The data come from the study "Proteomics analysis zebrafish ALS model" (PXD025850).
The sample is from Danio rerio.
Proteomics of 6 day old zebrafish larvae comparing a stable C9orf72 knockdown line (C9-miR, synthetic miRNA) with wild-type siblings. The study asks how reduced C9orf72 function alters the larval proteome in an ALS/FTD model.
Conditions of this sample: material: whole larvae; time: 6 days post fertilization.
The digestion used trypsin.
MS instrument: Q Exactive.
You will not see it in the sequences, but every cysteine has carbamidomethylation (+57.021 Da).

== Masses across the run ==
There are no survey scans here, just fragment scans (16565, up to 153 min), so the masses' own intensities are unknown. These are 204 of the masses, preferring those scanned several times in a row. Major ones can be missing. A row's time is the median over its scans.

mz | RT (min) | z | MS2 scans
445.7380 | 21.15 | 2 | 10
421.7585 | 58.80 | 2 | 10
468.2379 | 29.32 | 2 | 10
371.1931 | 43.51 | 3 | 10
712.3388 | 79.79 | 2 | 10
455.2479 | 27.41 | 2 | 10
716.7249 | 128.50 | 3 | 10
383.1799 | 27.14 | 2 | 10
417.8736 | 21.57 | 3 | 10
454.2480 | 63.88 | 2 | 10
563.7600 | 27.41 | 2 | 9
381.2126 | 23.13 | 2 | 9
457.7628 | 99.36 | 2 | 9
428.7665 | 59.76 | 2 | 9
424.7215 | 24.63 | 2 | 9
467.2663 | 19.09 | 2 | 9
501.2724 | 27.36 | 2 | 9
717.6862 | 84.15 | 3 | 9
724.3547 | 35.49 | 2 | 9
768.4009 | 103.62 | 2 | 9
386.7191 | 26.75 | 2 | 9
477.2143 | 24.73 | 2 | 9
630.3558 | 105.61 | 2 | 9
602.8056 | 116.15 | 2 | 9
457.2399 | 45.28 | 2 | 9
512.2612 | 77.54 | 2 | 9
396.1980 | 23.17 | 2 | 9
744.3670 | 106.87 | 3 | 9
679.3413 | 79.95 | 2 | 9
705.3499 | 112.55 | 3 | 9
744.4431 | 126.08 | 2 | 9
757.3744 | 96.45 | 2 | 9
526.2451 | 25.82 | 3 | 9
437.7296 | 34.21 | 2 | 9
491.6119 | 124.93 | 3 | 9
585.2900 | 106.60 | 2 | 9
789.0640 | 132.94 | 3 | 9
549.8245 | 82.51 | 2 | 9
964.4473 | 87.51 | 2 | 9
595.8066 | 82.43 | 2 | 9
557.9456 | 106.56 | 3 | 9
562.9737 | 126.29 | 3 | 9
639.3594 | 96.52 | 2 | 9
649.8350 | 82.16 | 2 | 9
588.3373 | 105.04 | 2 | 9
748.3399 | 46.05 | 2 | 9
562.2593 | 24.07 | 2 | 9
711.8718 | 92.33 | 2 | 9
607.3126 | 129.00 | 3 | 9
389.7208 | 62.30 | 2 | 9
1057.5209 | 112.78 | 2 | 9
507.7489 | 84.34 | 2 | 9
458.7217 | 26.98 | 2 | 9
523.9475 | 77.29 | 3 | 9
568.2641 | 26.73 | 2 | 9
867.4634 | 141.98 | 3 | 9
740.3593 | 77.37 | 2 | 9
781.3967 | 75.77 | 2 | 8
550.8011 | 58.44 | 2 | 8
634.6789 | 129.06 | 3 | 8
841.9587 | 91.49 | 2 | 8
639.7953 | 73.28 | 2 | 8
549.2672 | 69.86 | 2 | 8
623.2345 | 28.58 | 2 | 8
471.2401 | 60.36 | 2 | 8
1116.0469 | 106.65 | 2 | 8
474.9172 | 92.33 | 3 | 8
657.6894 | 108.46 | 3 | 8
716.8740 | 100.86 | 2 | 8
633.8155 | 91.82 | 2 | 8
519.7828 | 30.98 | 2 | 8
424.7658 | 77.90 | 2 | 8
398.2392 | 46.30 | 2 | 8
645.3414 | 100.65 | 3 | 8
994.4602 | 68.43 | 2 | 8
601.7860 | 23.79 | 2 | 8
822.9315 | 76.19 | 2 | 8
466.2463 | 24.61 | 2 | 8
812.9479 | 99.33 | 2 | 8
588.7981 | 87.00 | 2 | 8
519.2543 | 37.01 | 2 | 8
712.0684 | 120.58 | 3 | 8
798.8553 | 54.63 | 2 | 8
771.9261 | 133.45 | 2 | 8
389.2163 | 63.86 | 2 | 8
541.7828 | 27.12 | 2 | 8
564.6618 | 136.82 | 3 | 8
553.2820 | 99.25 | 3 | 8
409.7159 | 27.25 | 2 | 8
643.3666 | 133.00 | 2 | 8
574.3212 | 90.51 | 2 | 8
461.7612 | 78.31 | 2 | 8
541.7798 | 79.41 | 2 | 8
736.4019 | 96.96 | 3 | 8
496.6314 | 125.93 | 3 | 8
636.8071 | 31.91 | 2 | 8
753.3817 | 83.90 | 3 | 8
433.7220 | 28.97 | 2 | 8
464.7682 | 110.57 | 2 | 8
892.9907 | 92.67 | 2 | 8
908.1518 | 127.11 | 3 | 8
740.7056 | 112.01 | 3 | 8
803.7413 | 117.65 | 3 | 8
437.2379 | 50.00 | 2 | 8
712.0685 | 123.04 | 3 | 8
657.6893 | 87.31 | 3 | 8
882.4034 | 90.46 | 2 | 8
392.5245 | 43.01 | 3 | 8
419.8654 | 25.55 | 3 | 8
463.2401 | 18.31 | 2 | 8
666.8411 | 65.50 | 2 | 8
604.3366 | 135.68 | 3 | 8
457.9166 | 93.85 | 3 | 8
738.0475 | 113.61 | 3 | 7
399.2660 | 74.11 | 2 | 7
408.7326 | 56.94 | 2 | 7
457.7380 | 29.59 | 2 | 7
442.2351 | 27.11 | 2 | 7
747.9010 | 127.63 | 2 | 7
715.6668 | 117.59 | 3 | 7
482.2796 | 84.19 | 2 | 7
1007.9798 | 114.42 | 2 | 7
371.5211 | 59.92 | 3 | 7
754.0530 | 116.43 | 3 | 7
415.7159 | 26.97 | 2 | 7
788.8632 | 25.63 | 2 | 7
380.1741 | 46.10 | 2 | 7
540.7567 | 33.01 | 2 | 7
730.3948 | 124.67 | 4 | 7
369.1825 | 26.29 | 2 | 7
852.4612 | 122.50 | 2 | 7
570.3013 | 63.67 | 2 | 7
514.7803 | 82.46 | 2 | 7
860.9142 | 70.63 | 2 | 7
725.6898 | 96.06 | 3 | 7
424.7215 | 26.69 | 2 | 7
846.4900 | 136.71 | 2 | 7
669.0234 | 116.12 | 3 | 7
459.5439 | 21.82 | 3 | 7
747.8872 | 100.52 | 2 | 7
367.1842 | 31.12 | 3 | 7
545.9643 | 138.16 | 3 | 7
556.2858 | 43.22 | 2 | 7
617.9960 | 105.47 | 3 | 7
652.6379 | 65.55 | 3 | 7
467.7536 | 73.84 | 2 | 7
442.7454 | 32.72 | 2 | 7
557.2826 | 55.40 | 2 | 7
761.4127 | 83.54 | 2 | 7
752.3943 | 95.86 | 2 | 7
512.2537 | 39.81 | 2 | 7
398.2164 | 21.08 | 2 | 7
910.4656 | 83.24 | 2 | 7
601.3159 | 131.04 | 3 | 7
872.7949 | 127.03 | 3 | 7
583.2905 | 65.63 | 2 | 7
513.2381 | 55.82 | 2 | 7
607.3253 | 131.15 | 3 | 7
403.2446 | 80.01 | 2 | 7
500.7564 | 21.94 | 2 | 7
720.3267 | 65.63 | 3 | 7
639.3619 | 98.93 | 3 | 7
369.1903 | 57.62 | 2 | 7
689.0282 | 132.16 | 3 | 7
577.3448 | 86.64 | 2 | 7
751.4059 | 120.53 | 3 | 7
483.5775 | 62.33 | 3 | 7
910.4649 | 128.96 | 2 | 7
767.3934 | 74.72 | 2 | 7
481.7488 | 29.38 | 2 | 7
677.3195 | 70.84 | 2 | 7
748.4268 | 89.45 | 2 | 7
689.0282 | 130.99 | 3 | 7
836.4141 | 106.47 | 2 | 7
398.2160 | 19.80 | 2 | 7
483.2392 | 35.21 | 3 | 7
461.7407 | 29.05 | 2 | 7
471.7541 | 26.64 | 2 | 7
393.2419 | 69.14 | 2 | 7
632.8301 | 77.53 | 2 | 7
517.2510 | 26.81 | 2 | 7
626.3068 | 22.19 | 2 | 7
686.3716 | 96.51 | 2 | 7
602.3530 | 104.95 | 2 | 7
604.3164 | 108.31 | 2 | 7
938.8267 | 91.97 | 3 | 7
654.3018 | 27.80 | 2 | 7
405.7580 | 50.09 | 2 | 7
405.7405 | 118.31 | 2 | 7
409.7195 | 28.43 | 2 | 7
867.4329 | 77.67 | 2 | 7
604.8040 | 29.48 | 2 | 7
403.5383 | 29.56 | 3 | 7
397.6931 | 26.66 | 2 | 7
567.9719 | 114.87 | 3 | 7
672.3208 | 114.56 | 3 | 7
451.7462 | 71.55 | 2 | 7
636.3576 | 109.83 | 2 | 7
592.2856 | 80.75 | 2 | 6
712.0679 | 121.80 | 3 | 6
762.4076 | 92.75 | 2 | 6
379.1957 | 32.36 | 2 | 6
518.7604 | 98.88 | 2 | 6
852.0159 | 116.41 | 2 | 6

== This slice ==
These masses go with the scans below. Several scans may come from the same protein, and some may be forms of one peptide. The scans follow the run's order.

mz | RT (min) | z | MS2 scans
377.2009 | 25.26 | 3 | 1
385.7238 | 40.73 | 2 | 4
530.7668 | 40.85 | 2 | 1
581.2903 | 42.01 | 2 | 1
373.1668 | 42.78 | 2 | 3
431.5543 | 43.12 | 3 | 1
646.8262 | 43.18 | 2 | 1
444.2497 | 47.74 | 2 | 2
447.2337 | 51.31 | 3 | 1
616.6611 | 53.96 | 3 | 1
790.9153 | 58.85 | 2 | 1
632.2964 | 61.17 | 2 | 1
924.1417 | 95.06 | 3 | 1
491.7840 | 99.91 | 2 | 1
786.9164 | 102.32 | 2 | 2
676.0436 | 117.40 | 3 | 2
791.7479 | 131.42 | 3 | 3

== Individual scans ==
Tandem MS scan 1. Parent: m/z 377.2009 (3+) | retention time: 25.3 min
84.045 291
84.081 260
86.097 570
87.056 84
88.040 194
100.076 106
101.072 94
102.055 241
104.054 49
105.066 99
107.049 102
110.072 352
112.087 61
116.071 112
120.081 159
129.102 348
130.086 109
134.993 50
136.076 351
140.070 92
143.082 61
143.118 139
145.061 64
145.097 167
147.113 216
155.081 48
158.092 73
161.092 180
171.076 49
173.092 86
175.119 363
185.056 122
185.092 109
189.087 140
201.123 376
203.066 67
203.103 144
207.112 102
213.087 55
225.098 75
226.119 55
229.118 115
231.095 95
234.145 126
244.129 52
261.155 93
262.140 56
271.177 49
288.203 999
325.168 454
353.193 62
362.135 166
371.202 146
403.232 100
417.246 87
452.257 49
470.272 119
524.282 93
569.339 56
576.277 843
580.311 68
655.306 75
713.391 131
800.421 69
Top candidate: VETSGSVVHSK
Certainty: 99%
Annotated peaks:
84.045 291 imm E-H2O
84.081 260 imm K-NH3
86.097 570 ?
87.056 84 ?
88.040 194 ?
100.076 106 ?
101.072 94 ?
102.055 241 imm E
104.054 49 ?
105.066 99 ?
107.049 102 ?
110.072 352 imm H
112.087 61 ?
116.071 112 ?
120.081 159 ?
129.102 348 y1-H2O
130.086 109 y1-NH3
134.993 50 ?
136.076 351 ?
140.070 92 ?
143.082 61 ?
143.118 139 ?
145.061 64 ?
145.097 167 ?
147.113 216 y1
155.081 48 ?
158.092 73 ?
161.092 180 ?
171.076 49 ?
173.092 86 ?
175.119 363 ?
185.056 122 ?
185.092 109 ?
189.087 140 ?
201.123 376 a2
203.066 67 ?
203.103 144 ?
207.112 102 ?
213.087 55 ?
225.098 75 ?
226.119 55 ?
229.118 115 b2
231.095 95 ?
234.145 126 y2
244.129 52 ?
261.155 93 ?
262.140 56 ?
271.177 49 ?
288.203 999 ?
325.168 454 ?
353.193 62 y3-H2O
362.135 166 ?
371.202 146 y3
403.232 100 ?
417.246 87 ?
452.257 49 y4-H2O
470.272 119 y4
524.282 93 ?
569.339 56 y5
576.277 843 ?
580.311 68 ?
655.306 75 ?
713.391 131 y7
800.421 69 y8

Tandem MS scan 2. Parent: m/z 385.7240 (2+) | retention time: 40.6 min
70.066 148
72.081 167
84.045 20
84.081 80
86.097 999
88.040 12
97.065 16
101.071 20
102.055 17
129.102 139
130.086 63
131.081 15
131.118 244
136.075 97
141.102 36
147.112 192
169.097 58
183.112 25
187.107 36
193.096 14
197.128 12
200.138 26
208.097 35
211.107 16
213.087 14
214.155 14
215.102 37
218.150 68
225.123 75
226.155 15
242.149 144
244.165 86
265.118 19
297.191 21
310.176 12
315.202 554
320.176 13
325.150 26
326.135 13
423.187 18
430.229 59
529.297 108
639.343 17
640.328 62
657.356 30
Top candidate: LQVDPAK
Certainty: 99%
Annotated peaks:
70.066 148 imm P
72.081 167 imm V
84.045 20 imm Q-NH3
84.081 80 imm K-NH3
86.097 999 imm L/I
88.040 12 imm D
97.065 16 ?
101.071 20 imm Q
102.055 17 ?
129.102 139 y1-H2O
130.086 63 y1-NH3
131.081 15 ?
131.118 244 ?
136.075 97 ?
141.102 36 int PA-CO
147.112 192 y1
169.097 58 int PA
183.112 25 ?
187.107 36 int VD-CO
193.096 14 ?
197.128 12 ?
200.138 26 y2-H2O
208.097 35 ?
211.107 16 ?
213.087 14 int DP
214.155 14 a2
215.102 37 int VD
218.150 68 y2
225.123 75 b2-NH3
226.155 15 ?
242.149 144 b2
244.165 86 ?
265.118 19 ?
297.191 21 y3-H2O
310.176 12 ?
315.202 554 y3
320.176 13 y6-H2O^2
325.150 26 ?
326.135 13 ?
423.187 18 ?
430.229 59 y4
529.297 108 y5
639.343 17 y6-H2O
640.328 62 y6-NH3
657.356 30 y6

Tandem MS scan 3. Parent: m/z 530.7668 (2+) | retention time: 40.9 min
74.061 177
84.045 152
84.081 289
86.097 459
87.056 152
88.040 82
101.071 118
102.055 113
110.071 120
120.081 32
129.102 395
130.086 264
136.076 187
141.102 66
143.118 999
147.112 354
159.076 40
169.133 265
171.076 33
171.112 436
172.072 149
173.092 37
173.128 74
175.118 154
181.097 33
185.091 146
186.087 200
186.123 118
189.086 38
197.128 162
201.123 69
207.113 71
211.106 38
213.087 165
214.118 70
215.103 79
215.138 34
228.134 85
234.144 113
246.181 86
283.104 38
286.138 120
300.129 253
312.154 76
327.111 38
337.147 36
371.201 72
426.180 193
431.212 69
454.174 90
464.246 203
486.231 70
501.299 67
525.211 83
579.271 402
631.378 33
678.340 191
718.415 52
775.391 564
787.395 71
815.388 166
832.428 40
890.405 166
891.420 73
Top candidate: AVDPVDTTSR
Certainty: 99%
Annotated peaks:
74.061 177 imm T
84.045 152 ?
84.081 289 ?
86.097 459 ?
87.056 152 ?
88.040 82 imm D
101.071 118 ?
102.055 113 ?
110.071 120 ?
120.081 32 ?
129.102 395 ?
130.086 264 ?
136.076 187 ?
141.102 66 ?
143.118 999 a2
147.112 354 ?
159.076 40 ?
169.133 265 ?
171.076 33 ?
171.112 436 b2
172.072 149 ?
173.092 37 ?
173.128 74 ?
175.118 154 y1
181.097 33 ?
185.091 146 ?
186.087 200 ?
186.123 118 ?
189.086 38 ?
197.128 162 ?
201.123 69 ?
207.113 71 ?
211.106 38 ?
213.087 165 ?
214.118 70 ?
215.103 79 ?
215.138 34 ?
228.134 85 ?
234.144 113 ?
246.181 86 ?
283.104 38 ?
286.138 120 b3
300.129 253 ?
312.154 76 int VDP
327.111 38 ?
337.147 36 ?
371.201 72 ?
426.180 193 ?
431.212 69 ?
454.174 90 ?
464.246 203 y4
486.231 70 ?
501.299 67 ?
525.211 83 ?
579.271 402 y5
631.378 33 ?
678.340 191 y6
718.415 52 ?
775.391 564 y7
787.395 71 ?
815.388 166 ?
832.428 40 ?
890.405 166 ?
891.420 73 ?

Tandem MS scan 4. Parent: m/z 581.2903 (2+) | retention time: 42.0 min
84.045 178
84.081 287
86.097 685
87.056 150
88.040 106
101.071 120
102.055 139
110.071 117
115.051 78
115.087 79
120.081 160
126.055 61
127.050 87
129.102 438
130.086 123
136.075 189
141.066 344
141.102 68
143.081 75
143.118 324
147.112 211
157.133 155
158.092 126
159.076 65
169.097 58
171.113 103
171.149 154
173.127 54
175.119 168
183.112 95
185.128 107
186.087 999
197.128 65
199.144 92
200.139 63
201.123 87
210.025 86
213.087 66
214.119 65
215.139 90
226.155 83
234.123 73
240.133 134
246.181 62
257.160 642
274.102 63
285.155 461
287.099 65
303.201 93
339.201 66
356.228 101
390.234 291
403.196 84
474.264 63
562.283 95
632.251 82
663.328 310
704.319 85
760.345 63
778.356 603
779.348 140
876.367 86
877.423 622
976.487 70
Top candidate: GGAVVDTGDSGVK
Certainty: 99%
Annotated peaks:
84.045 178 ?
84.081 287 imm K-NH3
86.097 685 ?
87.056 150 a2
88.040 106 imm D
101.071 120 ?
102.055 139 ?
110.071 117 ?
115.051 78 b2
115.087 79 ?
120.081 160 ?
126.055 61 ?
127.050 87 ?
129.102 438 y1-H2O
130.086 123 y1-NH3
136.075 189 ?
141.066 344 ?
141.102 68 ?
143.081 75 ?
143.118 324 ?
147.112 211 y1
157.133 155 ?
158.092 126 a3
159.076 65 ?
169.097 58 ?
171.113 103 ?
171.149 154 ?
173.127 54 ?
175.119 168 ?
183.112 95 ?
185.128 107 ?
186.087 999 b3
197.128 65 ?
199.144 92 ?
200.139 63 ?
201.123 87 ?
210.025 86 ?
213.087 66 ?
214.119 65 ?
215.139 90 ?
226.155 83 ?
234.123 73 ?
240.133 134 ?
246.181 62 y2
257.160 642 a4
274.102 63 int DTG
285.155 461 b4
287.099 65 ?
303.201 93 y3
339.201 66 ?
356.228 101 ?
390.234 291 y4
403.196 84 ?
474.264 63 ?
562.283 95 y6
632.251 82 ?
663.328 310 y7
704.319 85 ?
760.345 63 y8-H2O
778.356 603 y8
779.348 140 ?
876.367 86 ?
877.423 622 y9
976.487 70 y10

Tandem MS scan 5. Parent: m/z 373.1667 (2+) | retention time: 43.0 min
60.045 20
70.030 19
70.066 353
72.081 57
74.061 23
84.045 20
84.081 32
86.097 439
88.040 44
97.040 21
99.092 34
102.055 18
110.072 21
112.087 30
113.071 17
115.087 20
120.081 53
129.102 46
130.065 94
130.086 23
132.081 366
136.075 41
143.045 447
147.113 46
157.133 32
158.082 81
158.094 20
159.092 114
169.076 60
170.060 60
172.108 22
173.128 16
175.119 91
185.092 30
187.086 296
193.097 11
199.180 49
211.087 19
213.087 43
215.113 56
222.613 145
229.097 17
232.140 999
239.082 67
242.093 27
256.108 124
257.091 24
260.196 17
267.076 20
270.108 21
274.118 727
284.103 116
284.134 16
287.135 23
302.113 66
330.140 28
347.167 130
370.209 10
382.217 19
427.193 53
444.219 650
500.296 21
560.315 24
Top candidate: unidentified

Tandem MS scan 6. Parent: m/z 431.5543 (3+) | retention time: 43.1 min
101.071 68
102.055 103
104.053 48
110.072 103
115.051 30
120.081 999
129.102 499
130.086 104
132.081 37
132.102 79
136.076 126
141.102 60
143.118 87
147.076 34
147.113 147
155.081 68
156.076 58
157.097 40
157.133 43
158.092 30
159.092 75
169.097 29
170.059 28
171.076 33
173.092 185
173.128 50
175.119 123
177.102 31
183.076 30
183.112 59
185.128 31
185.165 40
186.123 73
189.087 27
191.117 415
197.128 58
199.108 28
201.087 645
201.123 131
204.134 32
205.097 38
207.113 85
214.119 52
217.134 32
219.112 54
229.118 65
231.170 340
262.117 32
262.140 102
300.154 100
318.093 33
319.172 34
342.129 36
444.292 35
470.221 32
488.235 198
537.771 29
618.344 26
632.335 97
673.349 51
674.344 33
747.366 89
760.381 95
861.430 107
Top candidate: AFGGVTSGKPEDK
Certainty: 99%
Annotated peaks:
101.071 68 ?
102.055 103 imm E
104.053 48 ?
110.072 103 ?
115.051 30 ?
120.081 999 imm F
129.102 499 y1-H2O
130.086 104 y1-NH3
132.081 37 ?
132.102 79 ?
136.076 126 ?
141.102 60 ?
143.118 87 ?
147.076 34 ?
147.113 147 y1
155.081 68 ?
156.076 58 ?
157.097 40 ?
157.133 43 ?
158.092 30 ?
159.092 75 ?
169.097 29 ?
170.059 28 ?
171.076 33 ?
173.092 185 ?
173.128 50 ?
175.119 123 ?
177.102 31 ?
183.076 30 ?
183.112 59 ?
185.128 31 ?
185.165 40 ?
186.123 73 ?
189.087 27 ?
191.117 415 a2
197.128 58 ?
199.108 28 ?
201.087 645 ?
201.123 131 ?
204.134 32 ?
205.097 38 ?
207.113 85 ?
214.119 52 int GGV
217.134 32 ?
219.112 54 b2
229.118 65 ?
231.170 340 ?
262.117 32 int FGG
262.140 102 y2
300.154 100 y5-NH3^2
318.093 33 ?
319.172 34 ?
342.129 36 int PED
444.292 35 ?
470.221 32 y4-H2O
488.235 198 y4
537.771 29 y11^2
618.344 26 ?
632.335 97 ?
673.349 51 y6
674.344 33 ?
747.366 89 ?
760.381 95 y7
861.430 107 y8

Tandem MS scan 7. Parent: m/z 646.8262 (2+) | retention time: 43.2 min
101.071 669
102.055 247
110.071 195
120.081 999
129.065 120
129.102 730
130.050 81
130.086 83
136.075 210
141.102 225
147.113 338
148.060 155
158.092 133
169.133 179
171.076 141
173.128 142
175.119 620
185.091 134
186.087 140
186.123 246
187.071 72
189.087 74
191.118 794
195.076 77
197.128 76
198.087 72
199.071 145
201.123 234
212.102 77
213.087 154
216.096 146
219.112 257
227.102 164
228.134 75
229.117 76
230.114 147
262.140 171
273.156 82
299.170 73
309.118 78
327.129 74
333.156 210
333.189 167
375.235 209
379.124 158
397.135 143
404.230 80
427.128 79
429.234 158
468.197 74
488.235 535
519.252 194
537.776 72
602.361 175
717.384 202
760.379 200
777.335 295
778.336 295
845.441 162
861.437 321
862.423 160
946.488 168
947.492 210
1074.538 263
The same neutral mass as scan 6, at another charge and at about the same time. Shared peaks include that scan's b2, y1, y2, y4, y7, y8 and y11^2.
Top candidate: AFGGVTSGKPEDK
Certainty: 99%
Annotated peaks:
101.071 669 ?
102.055 247 imm E
110.071 195 ?
120.081 999 imm F
129.065 120 ?
129.102 730 y1-H2O
130.050 81 ?
130.086 83 y1-NH3
136.075 210 ?
141.102 225 ?
147.113 338 y1
148.060 155 ?
158.092 133 ?
169.133 179 ?
171.076 141 ?
173.128 142 ?
175.119 620 ?
185.091 134 ?
186.087 140 ?
186.123 246 ?
187.071 72 ?
189.087 74 ?
191.118 794 a2
195.076 77 ?
197.128 76 ?
198.087 72 ?
199.071 145 ?
201.123 234 ?
212.102 77 ?
213.087 154 ?
216.096 146 ?
219.112 257 b2
227.102 164 ?
228.134 75 ?
229.117 76 ?
230.114 147 ?
262.140 171 y2
273.156 82 int SGK
299.170 73 ?
309.118 78 ?
327.129 74 ?
333.156 210 b4
333.189 167 ?
375.235 209 ?
379.124 158 ?
397.135 143 ?
404.230 80 ?
427.128 79 ?
429.234 158 ?
468.197 74 ?
488.235 535 y4
519.252 194 ?
537.776 72 y11^2
602.361 175 ?
717.384 202 ?
760.379 200 y7
777.335 295 ?
778.336 295 ?
845.441 162 ?
861.437 321 y8
862.423 160 ?
946.488 168 ?
947.492 210 ?
1074.538 263 y11
Probable second peptide in the scan: ESQTQDNITVR (2+), giving 175.119 y1 | 375.235 y3 | 602.361 y5 | 717.384 y6 | 845.441 y7 | 946.488 y8

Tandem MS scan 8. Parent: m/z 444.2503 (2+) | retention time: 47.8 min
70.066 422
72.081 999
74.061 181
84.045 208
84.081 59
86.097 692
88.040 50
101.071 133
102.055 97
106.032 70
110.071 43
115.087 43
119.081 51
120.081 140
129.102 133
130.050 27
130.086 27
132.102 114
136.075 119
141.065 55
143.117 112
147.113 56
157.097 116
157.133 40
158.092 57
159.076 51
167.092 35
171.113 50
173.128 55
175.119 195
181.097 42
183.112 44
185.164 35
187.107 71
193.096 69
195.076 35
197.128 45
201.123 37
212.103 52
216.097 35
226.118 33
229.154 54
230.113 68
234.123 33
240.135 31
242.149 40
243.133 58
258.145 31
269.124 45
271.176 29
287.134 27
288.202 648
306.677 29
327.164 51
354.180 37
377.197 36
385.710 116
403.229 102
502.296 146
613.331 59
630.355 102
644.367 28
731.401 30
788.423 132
Top candidate: VGTQVIDR
Certainty: 85%
Alternative assignments: VGTQVDIR (10%)
The peaks leave doubt about the order of one residue pair.
Annotated peaks (first sequence):
70.066 422 ?
72.081 999 imm V
74.061 181 imm T
84.045 208 imm Q-NH3
84.081 59 ?
86.097 692 imm L/I
88.040 50 imm D
101.071 133 imm Q
102.055 97 ?
106.032 70 ?
110.071 43 ?
115.087 43 ?
119.081 51 ?
120.081 140 ?
129.102 133 a2
130.050 27 ?
130.086 27 ?
132.102 114 ?
136.075 119 ?
141.065 55 int GT-H2O
143.117 112 ?
147.113 56 ?
157.097 116 b2
157.133 40 ?
158.092 57 y1-NH3
159.076 51 int GT
167.092 35 ?
171.113 50 ?
173.128 55 ?
175.119 195 y1
181.097 42 ?
183.112 44 ?
185.164 35 ?
187.107 71 ?
193.096 69 ?
195.076 35 ?
197.128 45 ?
201.123 37 ?
212.103 52 int TQ-H2O
216.097 35 ?
226.118 33 ?
229.154 54 ?
230.113 68 int TQ
234.123 33 ?
240.135 31 b3-H2O
242.149 40 ?
243.133 58 ?
258.145 31 b3
269.124 45 int GTQ-H2O
271.176 29 ?
287.134 27 int GTQ
288.202 648 ?
306.677 29 y5-H2O^2
327.164 51 ?
354.180 37 ?
377.197 36 ?
385.710 116 y7-H2O^2
403.229 102 y3
502.296 146 y4
613.331 59 y5-NH3
630.355 102 y5
644.367 28 ?
731.401 30 y6
788.423 132 y7

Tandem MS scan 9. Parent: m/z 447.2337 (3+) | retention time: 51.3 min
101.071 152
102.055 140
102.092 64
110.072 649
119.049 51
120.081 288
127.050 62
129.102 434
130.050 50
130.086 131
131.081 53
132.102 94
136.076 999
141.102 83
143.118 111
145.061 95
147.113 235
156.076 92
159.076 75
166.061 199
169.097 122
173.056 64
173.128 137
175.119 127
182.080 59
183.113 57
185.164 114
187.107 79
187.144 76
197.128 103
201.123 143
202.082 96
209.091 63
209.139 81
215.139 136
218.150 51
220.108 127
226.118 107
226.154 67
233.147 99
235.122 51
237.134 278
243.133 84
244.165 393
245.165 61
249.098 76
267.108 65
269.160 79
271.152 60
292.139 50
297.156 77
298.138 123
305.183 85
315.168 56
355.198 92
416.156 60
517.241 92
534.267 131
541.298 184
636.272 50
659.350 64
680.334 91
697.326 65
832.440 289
Top candidate: DGVVHPSLTESAK
Certainty: 90%
Annotated peaks:
101.071 152 ?
102.055 140 imm E
102.092 64 ?
110.072 649 imm H
119.049 51 ?
120.081 288 ?
127.050 62 ?
129.102 434 y1-H2O
130.050 50 ?
130.086 131 y1-NH3
131.081 53 ?
132.102 94 ?
136.076 999 ?
141.102 83 ?
143.118 111 ?
145.061 95 a2
147.113 235 y1
156.076 92 ?
159.076 75 ?
166.061 199 ?
169.097 122 ?
173.056 64 b2
173.128 137 ?
175.119 127 ?
182.080 59 ?
183.113 57 ?
185.164 114 ?
187.107 79 ?
187.144 76 ?
197.128 103 ?
201.123 143 y2-NH3
202.082 96 ?
209.091 63 ?
209.139 81 ?
215.139 136 ?
218.150 51 y2
220.108 127 ?
226.118 107 ?
226.154 67 ?
233.147 99 ?
235.122 51 ?
237.134 278 ?
243.133 84 ?
244.165 393 ?
245.165 61 ?
249.098 76 ?
267.108 65 ?
269.160 79 ?
271.152 60 ?
292.139 50 ?
297.156 77 ?
298.138 123 ?
305.183 85 y3
315.168 56 ?
355.198 92 ?
416.156 60 ?
517.241 92 ?
534.267 131 ?
541.298 184 ?
636.272 50 ?
659.350 64 ?
680.334 91 ?
697.326 65 ?
832.440 289 y8

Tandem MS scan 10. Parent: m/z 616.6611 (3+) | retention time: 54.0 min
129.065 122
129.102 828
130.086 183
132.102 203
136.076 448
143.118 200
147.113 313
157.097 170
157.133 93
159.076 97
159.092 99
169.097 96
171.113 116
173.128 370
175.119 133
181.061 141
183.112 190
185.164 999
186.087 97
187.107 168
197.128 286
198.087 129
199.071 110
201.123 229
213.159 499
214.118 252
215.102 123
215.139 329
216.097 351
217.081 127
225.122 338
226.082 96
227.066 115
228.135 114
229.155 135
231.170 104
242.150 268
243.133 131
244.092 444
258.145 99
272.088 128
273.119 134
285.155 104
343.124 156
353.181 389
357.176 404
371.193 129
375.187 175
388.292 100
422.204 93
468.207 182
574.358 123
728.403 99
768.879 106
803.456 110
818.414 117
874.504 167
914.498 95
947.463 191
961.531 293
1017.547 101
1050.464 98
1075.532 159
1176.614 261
Top candidate: VLVDSSASQSATQGELKK
Certainty: 99%
Annotated peaks:
129.065 122 ?
129.102 828 y1-H2O
130.086 183 y1-NH3
132.102 203 ?
136.076 448 ?
143.118 200 ?
147.113 313 y1
157.097 170 ?
157.133 93 ?
159.076 97 ?
159.092 99 ?
169.097 96 ?
171.113 116 ?
173.128 370 ?
175.119 133 ?
181.061 141 ?
183.112 190 ?
185.164 999 a2
186.087 97 ?
187.107 168 ?
197.128 286 ?
198.087 129 ?
199.071 110 ?
201.123 229 ?
213.159 499 b2
214.118 252 ?
215.102 123 ?
215.139 329 ?
216.097 351 ?
217.081 127 ?
225.122 338 ?
226.082 96 ?
227.066 115 ?
228.135 114 ?
229.155 135 ?
231.170 104 ?
242.150 268 ?
243.133 131 ?
244.092 444 ?
258.145 99 ?
272.088 128 ?
273.119 134 ?
285.155 104 ?
343.124 156 ?
353.181 389 ?
357.176 404 ?
371.193 129 ?
375.187 175 ?
388.292 100 y3
422.204 93 ?
468.207 182 ?
574.358 123 y5
728.403 99 ?
768.879 106 y15^2
803.456 110 y7
818.414 117 y16^2
874.504 167 y8
914.498 95 ?
947.463 191 ?
961.531 293 y9
1017.547 101 ?
1050.464 98 ?
1075.532 159 ?
1176.614 261 y11
Probable second peptide in the scan: GVGASEEEIAAAK (2+), giving 157.097 b2 | 214.118 b3 | 285.155 b4 | 947.463 y9 | 1075.532 y11

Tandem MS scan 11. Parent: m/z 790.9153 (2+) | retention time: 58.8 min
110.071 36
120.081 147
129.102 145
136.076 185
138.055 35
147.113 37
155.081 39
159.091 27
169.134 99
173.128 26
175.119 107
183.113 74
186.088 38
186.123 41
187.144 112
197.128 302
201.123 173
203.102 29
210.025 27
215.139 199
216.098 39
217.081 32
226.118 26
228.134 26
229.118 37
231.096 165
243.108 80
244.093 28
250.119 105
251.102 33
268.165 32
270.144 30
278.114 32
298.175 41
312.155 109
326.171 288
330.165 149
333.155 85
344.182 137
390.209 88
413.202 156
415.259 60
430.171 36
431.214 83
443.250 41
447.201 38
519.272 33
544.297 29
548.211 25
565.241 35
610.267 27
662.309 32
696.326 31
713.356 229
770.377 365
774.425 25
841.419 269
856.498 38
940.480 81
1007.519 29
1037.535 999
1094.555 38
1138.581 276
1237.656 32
Top candidate: ITEVTPVAGPPEGGTR
Certainty: 99%
Annotated peaks:
110.071 36 ?
120.081 147 ?
129.102 145 ?
136.076 185 ?
138.055 35 ?
147.113 37 ?
155.081 39 int GP
159.091 27 ?
169.134 99 ?
173.128 26 int VT-CO
175.119 107 y1
183.113 74 int VT-H2O
186.088 38 ?
186.123 41 ?
187.144 112 a2
197.128 302 b2-H2O
201.123 173 int VT
203.102 29 int TE-CO
210.025 27 ?
215.139 199 b2
216.098 39 int GGT
217.081 32 ?
226.118 26 int AGP
228.134 26 int VAG
229.118 37 int EV
231.096 165 int TE
243.108 80 ?
244.093 28 int EGG
250.119 105 ?
251.102 33 ?
268.165 32 int PVA
270.144 30 ?
278.114 32 ?
298.175 41 int VTP
312.155 109 int TEV-H2O
326.171 288 b3-H2O
330.165 149 int TEV
333.155 85 ?
344.182 137 b3
390.209 88 y4
413.202 156 ?
415.259 60 ?
430.171 36 ?
431.214 83 int TEVT
443.250 41 b4
447.201 38 ?
519.272 33 y11^2
544.297 29 b5
548.211 25 ?
565.241 35 ?
610.267 27 ?
662.309 32 ?
696.326 31 y7-NH3
713.356 229 y7
770.377 365 y8
774.425 25 ?
841.419 269 y9
856.498 38 ?
940.480 81 y10
1007.519 29 ?
1037.535 999 y11
1094.555 38 ?
1138.581 276 y12
1237.656 32 y13

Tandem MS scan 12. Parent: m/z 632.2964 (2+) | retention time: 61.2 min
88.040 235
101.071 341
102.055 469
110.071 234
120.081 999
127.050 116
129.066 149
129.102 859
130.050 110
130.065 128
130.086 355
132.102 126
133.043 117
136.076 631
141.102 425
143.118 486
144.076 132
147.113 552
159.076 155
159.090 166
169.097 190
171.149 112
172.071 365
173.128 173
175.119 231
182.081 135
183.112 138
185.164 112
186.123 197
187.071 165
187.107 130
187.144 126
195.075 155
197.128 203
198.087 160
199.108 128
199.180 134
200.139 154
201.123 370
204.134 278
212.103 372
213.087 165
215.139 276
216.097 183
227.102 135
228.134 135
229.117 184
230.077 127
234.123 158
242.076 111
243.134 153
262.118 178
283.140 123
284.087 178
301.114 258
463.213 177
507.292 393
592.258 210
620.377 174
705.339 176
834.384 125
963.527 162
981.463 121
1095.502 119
Top candidate: APNFEIEGSDGK
Certainty: 99%
Annotated peaks:
88.040 235 imm D
101.071 341 ?
102.055 469 imm E
110.071 234 ?
120.081 999 imm F
127.050 116 ?
129.066 149 ?
129.102 859 y1-H2O
130.050 110 ?
130.065 128 ?
130.086 355 y1-NH3
132.102 126 ?
133.043 117 ?
136.076 631 ?
141.102 425 a2
143.118 486 ?
144.076 132 ?
147.113 552 y1
159.076 155 ?
159.090 166 ?
169.097 190 b2
171.149 112 ?
172.071 365 ?
173.128 173 ?
175.119 231 ?
182.081 135 ?
183.112 138 ?
185.164 112 ?
186.123 197 y2-H2O
187.071 165 ?
187.107 130 y2-NH3
187.144 126 ?
195.075 155 ?
197.128 203 ?
198.087 160 ?
199.108 128 ?
199.180 134 ?
200.139 154 ?
201.123 370 ?
204.134 278 y2
212.103 372 ?
213.087 165 ?
215.139 276 ?
216.097 183 ?
227.102 135 ?
228.134 135 ?
229.117 184 ?
230.077 127 ?
234.123 158 ?
242.076 111 ?
243.134 153 ?
262.118 178 ?
283.140 123 b3
284.087 178 ?
301.114 258 ?
463.213 177 y5
507.292 393 ?
592.258 210 y6
620.377 174 ?
705.339 176 y7
834.384 125 y8
963.527 162 ?
981.463 121 ?
1095.502 119 y10

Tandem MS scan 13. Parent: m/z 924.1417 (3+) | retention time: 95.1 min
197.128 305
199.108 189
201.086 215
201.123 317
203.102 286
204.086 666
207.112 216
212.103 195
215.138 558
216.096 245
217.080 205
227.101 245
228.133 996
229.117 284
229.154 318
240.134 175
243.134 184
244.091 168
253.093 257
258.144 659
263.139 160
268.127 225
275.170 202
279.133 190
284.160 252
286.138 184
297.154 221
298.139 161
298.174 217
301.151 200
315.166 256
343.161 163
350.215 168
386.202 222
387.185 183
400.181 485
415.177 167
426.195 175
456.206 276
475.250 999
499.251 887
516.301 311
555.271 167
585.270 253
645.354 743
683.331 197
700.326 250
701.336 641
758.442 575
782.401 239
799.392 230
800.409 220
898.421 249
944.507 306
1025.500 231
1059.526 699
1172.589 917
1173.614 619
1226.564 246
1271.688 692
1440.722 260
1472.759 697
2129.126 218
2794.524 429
Top candidate: VQSVESAVPSTNVSGGVIDADLGIAEQK
Certainty: 90%
Annotated peaks:
197.128 305 int VP
199.108 189 ?
201.086 215 int AE
201.123 317 int VE-CO
203.102 286 ?
204.086 666 ?
207.112 216 ?
212.103 195 ?
215.138 558 ?
216.096 245 int QS
217.080 205 int ES
227.101 245 ?
228.133 996 b2
229.117 284 int VE
229.154 318 ?
240.134 175 ?
243.134 184 ?
244.091 168 ?
253.093 257 ?
258.144 659 y2-NH3
263.139 160 ?
268.127 225 int PST-H2O
275.170 202 y2
279.133 190 ?
284.160 252 int VPS
286.138 184 int PST
297.154 221 b3-H2O
298.139 161 b3-NH3
298.174 217 ?
301.151 200 int NVS
315.166 256 b3
343.161 163 ?
350.215 168 ?
386.202 222 y3-H2O
387.185 183 y3-NH3
400.181 485 int PSTN
415.177 167 ?
426.195 175 ?
456.206 276 ?
475.250 999 y4
499.251 887 int PSTNV
516.301 311 ?
555.271 167 ?
585.270 253 ?
645.354 743 y6
683.331 197 b7-H2O
700.326 250 ?
701.336 641 b7
758.442 575 y7
782.401 239 b8-H2O
799.392 230 ?
800.409 220 b8
898.421 249 ?
944.507 306 y9
1025.500 231 ?
1059.526 699 y10
1172.589 917 ?
1173.614 619 ?
1226.564 246 ?
1271.688 692 y12
1440.722 260 ?
1472.759 697 y15
2129.126 218 ?
2794.524 429 ?

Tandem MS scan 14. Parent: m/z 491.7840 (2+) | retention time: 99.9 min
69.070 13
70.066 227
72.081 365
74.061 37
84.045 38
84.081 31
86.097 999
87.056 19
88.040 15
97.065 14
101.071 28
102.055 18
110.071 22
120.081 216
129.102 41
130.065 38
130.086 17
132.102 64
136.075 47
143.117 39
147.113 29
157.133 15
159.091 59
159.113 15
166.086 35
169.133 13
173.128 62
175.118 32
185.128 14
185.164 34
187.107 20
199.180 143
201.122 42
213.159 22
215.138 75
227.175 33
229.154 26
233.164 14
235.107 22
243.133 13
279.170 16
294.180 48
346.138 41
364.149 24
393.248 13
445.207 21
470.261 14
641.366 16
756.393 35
Top candidate: LLDFTVFK
Certainty: 95%
Annotated peaks:
69.070 13 ?
70.066 227 ?
72.081 365 imm V
74.061 37 imm T
84.045 38 ?
84.081 31 imm K-NH3
86.097 999 imm L/I
87.056 19 ?
88.040 15 imm D
97.065 14 ?
101.071 28 ?
102.055 18 ?
110.071 22 ?
120.081 216 imm F
129.102 41 y1-H2O
130.065 38 ?
130.086 17 y1-NH3
132.102 64 ?
136.075 47 ?
143.117 39 ?
147.113 29 y1
157.133 15 ?
159.091 59 ?
159.113 15 ?
166.086 35 ?
169.133 13 ?
173.128 62 int TV-CO
175.118 32 ?
185.128 14 ?
185.164 34 ?
187.107 20 ?
199.180 143 a2
201.122 42 int TV
213.159 22 ?
215.138 75 ?
227.175 33 b2
229.154 26 ?
233.164 14 ?
235.107 22 ?
243.133 13 ?
279.170 16 ?
294.180 48 y2
346.138 41 int DFT-H2O
364.149 24 int DFT
393.248 13 y3
445.207 21 ?
470.261 14 ?
641.366 16 y5
756.393 35 y6

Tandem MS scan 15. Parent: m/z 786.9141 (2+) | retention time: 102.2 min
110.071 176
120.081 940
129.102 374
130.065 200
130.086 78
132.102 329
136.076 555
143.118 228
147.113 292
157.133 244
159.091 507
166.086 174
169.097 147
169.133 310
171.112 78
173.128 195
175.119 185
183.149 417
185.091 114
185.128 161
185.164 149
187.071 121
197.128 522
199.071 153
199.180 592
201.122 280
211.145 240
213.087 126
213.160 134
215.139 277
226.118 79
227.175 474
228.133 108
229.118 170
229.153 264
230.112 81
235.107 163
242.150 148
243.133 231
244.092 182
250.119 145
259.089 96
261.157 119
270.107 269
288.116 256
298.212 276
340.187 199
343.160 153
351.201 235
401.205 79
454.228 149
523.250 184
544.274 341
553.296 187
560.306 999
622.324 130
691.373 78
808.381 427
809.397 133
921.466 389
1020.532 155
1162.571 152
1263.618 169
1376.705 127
Top candidate: VPIENVIGEVGDGFK
Certainty: 99%
Annotated peaks:
110.071 176 ?
120.081 940 imm F
129.102 374 y1-H2O
130.065 200 ?
130.086 78 y1-NH3
132.102 329 ?
136.076 555 ?
143.118 228 ?
147.113 292 y1
157.133 244 ?
159.091 507 ?
166.086 174 ?
169.097 147 ?
169.133 310 a2
171.112 78 ?
173.128 195 ?
175.119 185 ?
183.149 417 ?
185.091 114 ?
185.128 161 ?
185.164 149 ?
187.071 121 ?
197.128 522 b2
199.071 153 ?
199.180 592 ?
201.122 280 ?
211.145 240 ?
213.087 126 ?
213.160 134 ?
215.139 277 ?
226.118 79 ?
227.175 474 ?
228.133 108 ?
229.118 170 ?
229.153 264 ?
230.112 81 ?
235.107 163 ?
242.150 148 ?
243.133 231 ?
244.092 182 ?
250.119 145 ?
259.089 96 ?
261.157 119 ?
270.107 269 ?
288.116 256 ?
298.212 276 ?
340.187 199 int PIE
343.160 153 int ENV
351.201 235 y3
401.205 79 ?
454.228 149 int PIEN
523.250 184 y5
544.274 341 ?
553.296 187 b5
560.306 999 ?
622.324 130 y6
691.373 78 ?
808.381 427 y8
809.397 133 ?
921.466 389 y9
1020.532 155 y10
1162.571 152 ?
1263.618 169 y12
1376.705 127 y13

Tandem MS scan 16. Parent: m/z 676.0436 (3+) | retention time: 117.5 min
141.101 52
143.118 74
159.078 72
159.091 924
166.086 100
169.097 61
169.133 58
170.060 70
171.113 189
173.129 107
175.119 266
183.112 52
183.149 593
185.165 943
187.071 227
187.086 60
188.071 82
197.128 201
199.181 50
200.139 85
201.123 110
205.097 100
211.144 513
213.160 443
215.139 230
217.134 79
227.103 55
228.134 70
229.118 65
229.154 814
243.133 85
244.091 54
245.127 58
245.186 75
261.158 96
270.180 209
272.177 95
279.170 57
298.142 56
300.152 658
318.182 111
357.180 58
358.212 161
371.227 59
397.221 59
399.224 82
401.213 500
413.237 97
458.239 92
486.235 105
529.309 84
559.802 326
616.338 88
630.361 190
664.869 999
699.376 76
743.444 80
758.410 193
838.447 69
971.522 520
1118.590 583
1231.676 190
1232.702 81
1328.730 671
Top candidate: VLGELWPLFGGNLTKPER
Certainty: 99%
Annotated peaks:
141.101 52 ?
143.118 74 int LG-CO
159.078 72 int GE-CO
159.091 924 imm W
166.086 100 ?
169.097 61 ?
169.133 58 ?
170.060 70 ?
171.113 189 int LG
173.129 107 ?
175.119 266 y1
183.112 52 ?
183.149 593 int PL-CO
185.165 943 a2
187.071 227 int GE
187.086 60 ?
188.071 82 ?
197.128 201 int LT-H2O
199.181 50 ?
200.139 85 int NL-CO
201.123 110 ?
205.097 100 int FG
211.144 513 int PL
213.160 443 b2
215.139 230 int LT
217.134 79 ?
227.103 55 int PE
228.134 70 int NL
229.118 65 ?
229.154 814 ?
243.133 85 int EL
244.091 54 ?
245.127 58 ?
245.186 75 ?
261.158 96 int LF
270.180 209 b3
272.177 95 ?
279.170 57 ?
298.142 56 ?
300.152 658 int LGE
318.182 111 int LFG
357.180 58 ?
358.212 161 int PLF
371.227 59 a4
397.221 59 int LWP
399.224 82 b4
401.213 500 y3
413.237 97 int LGEL
458.239 92 ?
486.235 105 int GELW
529.309 84 y4
559.802 326 y10^2
616.338 88 y11^2
630.361 190 y5
664.869 999 y12^2
699.376 76 ?
743.444 80 y6
758.410 193 ?
838.447 69 ?
971.522 520 y9
1118.590 583 y10
1231.676 190 y11
1232.702 81 ?
1328.730 671 y12

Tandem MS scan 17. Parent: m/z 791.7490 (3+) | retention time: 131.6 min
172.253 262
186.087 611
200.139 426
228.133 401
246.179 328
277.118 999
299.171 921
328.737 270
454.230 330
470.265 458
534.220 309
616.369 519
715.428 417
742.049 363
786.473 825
Top candidate: NAIEDGSVVAGAGAFEVAVADALVK
Certainty: 90%
Annotated peaks:
172.253 262 ?
186.087 611 b2
200.139 426 ?
228.133 401 int VAG
246.179 328 y2
277.118 999 int FE
299.171 921 b3
328.737 270 ?
454.230 330 ?
470.265 458 ?
534.220 309 ?
616.369 519 y6
715.428 417 y7
742.049 363 ?
786.473 825 y8

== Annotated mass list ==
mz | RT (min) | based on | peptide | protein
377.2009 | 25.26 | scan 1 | VETSGSVVHSK | ahnak
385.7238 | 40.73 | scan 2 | LQVDPAK | slc25a3b
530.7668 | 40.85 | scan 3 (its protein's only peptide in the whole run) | AVDPVDTTSR | cd81b (rests on one peptide)
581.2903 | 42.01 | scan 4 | GGAVVDTGDSGVK | slc16a3b
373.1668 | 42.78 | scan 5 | unknown | -
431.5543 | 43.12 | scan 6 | AFGGVTSGKPEDK | acad9
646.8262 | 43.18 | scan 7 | AFGGVTSGKPEDK | acad9
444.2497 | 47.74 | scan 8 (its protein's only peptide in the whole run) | VGTQVIDR | mxra5a (rests on one peptide)
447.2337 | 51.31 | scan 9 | DGVVHPSLTESAK | acad9
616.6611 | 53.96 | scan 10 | VLVDSSASQSATQGELKK | cpsf1
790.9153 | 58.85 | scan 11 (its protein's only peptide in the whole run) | ITEVTPVAGPPEGGTR | plxna2 (rests on one peptide)
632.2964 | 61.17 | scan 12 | APNFEIEGSDGK | ahnak
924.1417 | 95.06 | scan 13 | VQSVESAVPSTNVSGGVIDADLGIAEQK | ahnak
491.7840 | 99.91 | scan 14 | LLDFTVFK | slc16a3b
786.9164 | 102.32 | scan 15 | VPIENVIGEVGDGFK | acad9
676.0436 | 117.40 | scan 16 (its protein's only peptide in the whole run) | VLGELWPLFGGNLTKPER | abcd3a (rests on one peptide)
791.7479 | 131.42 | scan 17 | NAIEDGSVVAGAGAFEVAVADALVK | cct6a

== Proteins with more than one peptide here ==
- Scans 1, 12 and 13: 3 peptides of AHNAK nucleoprotein (ahnak, F1QZ50). These scans cover residues 412-422, 994-1005 and 6098-6125 of its 6417 residues.
- Scans 4 and 14: 2 peptides of Monocarboxylate transporter 4 isoform X1 (slc16a3b, A0AC58GUW3). These scans cover residues 2-14 and 222-229 of its 508 residues.
- Scans 6, 7, 9 and 15: 3 peptides of Complex I assembly factor ACAD9, mitochondrial (acad9, Q1ED16). These scans cover residues 260-272, 290-304 and 496-508 of its 630 residues.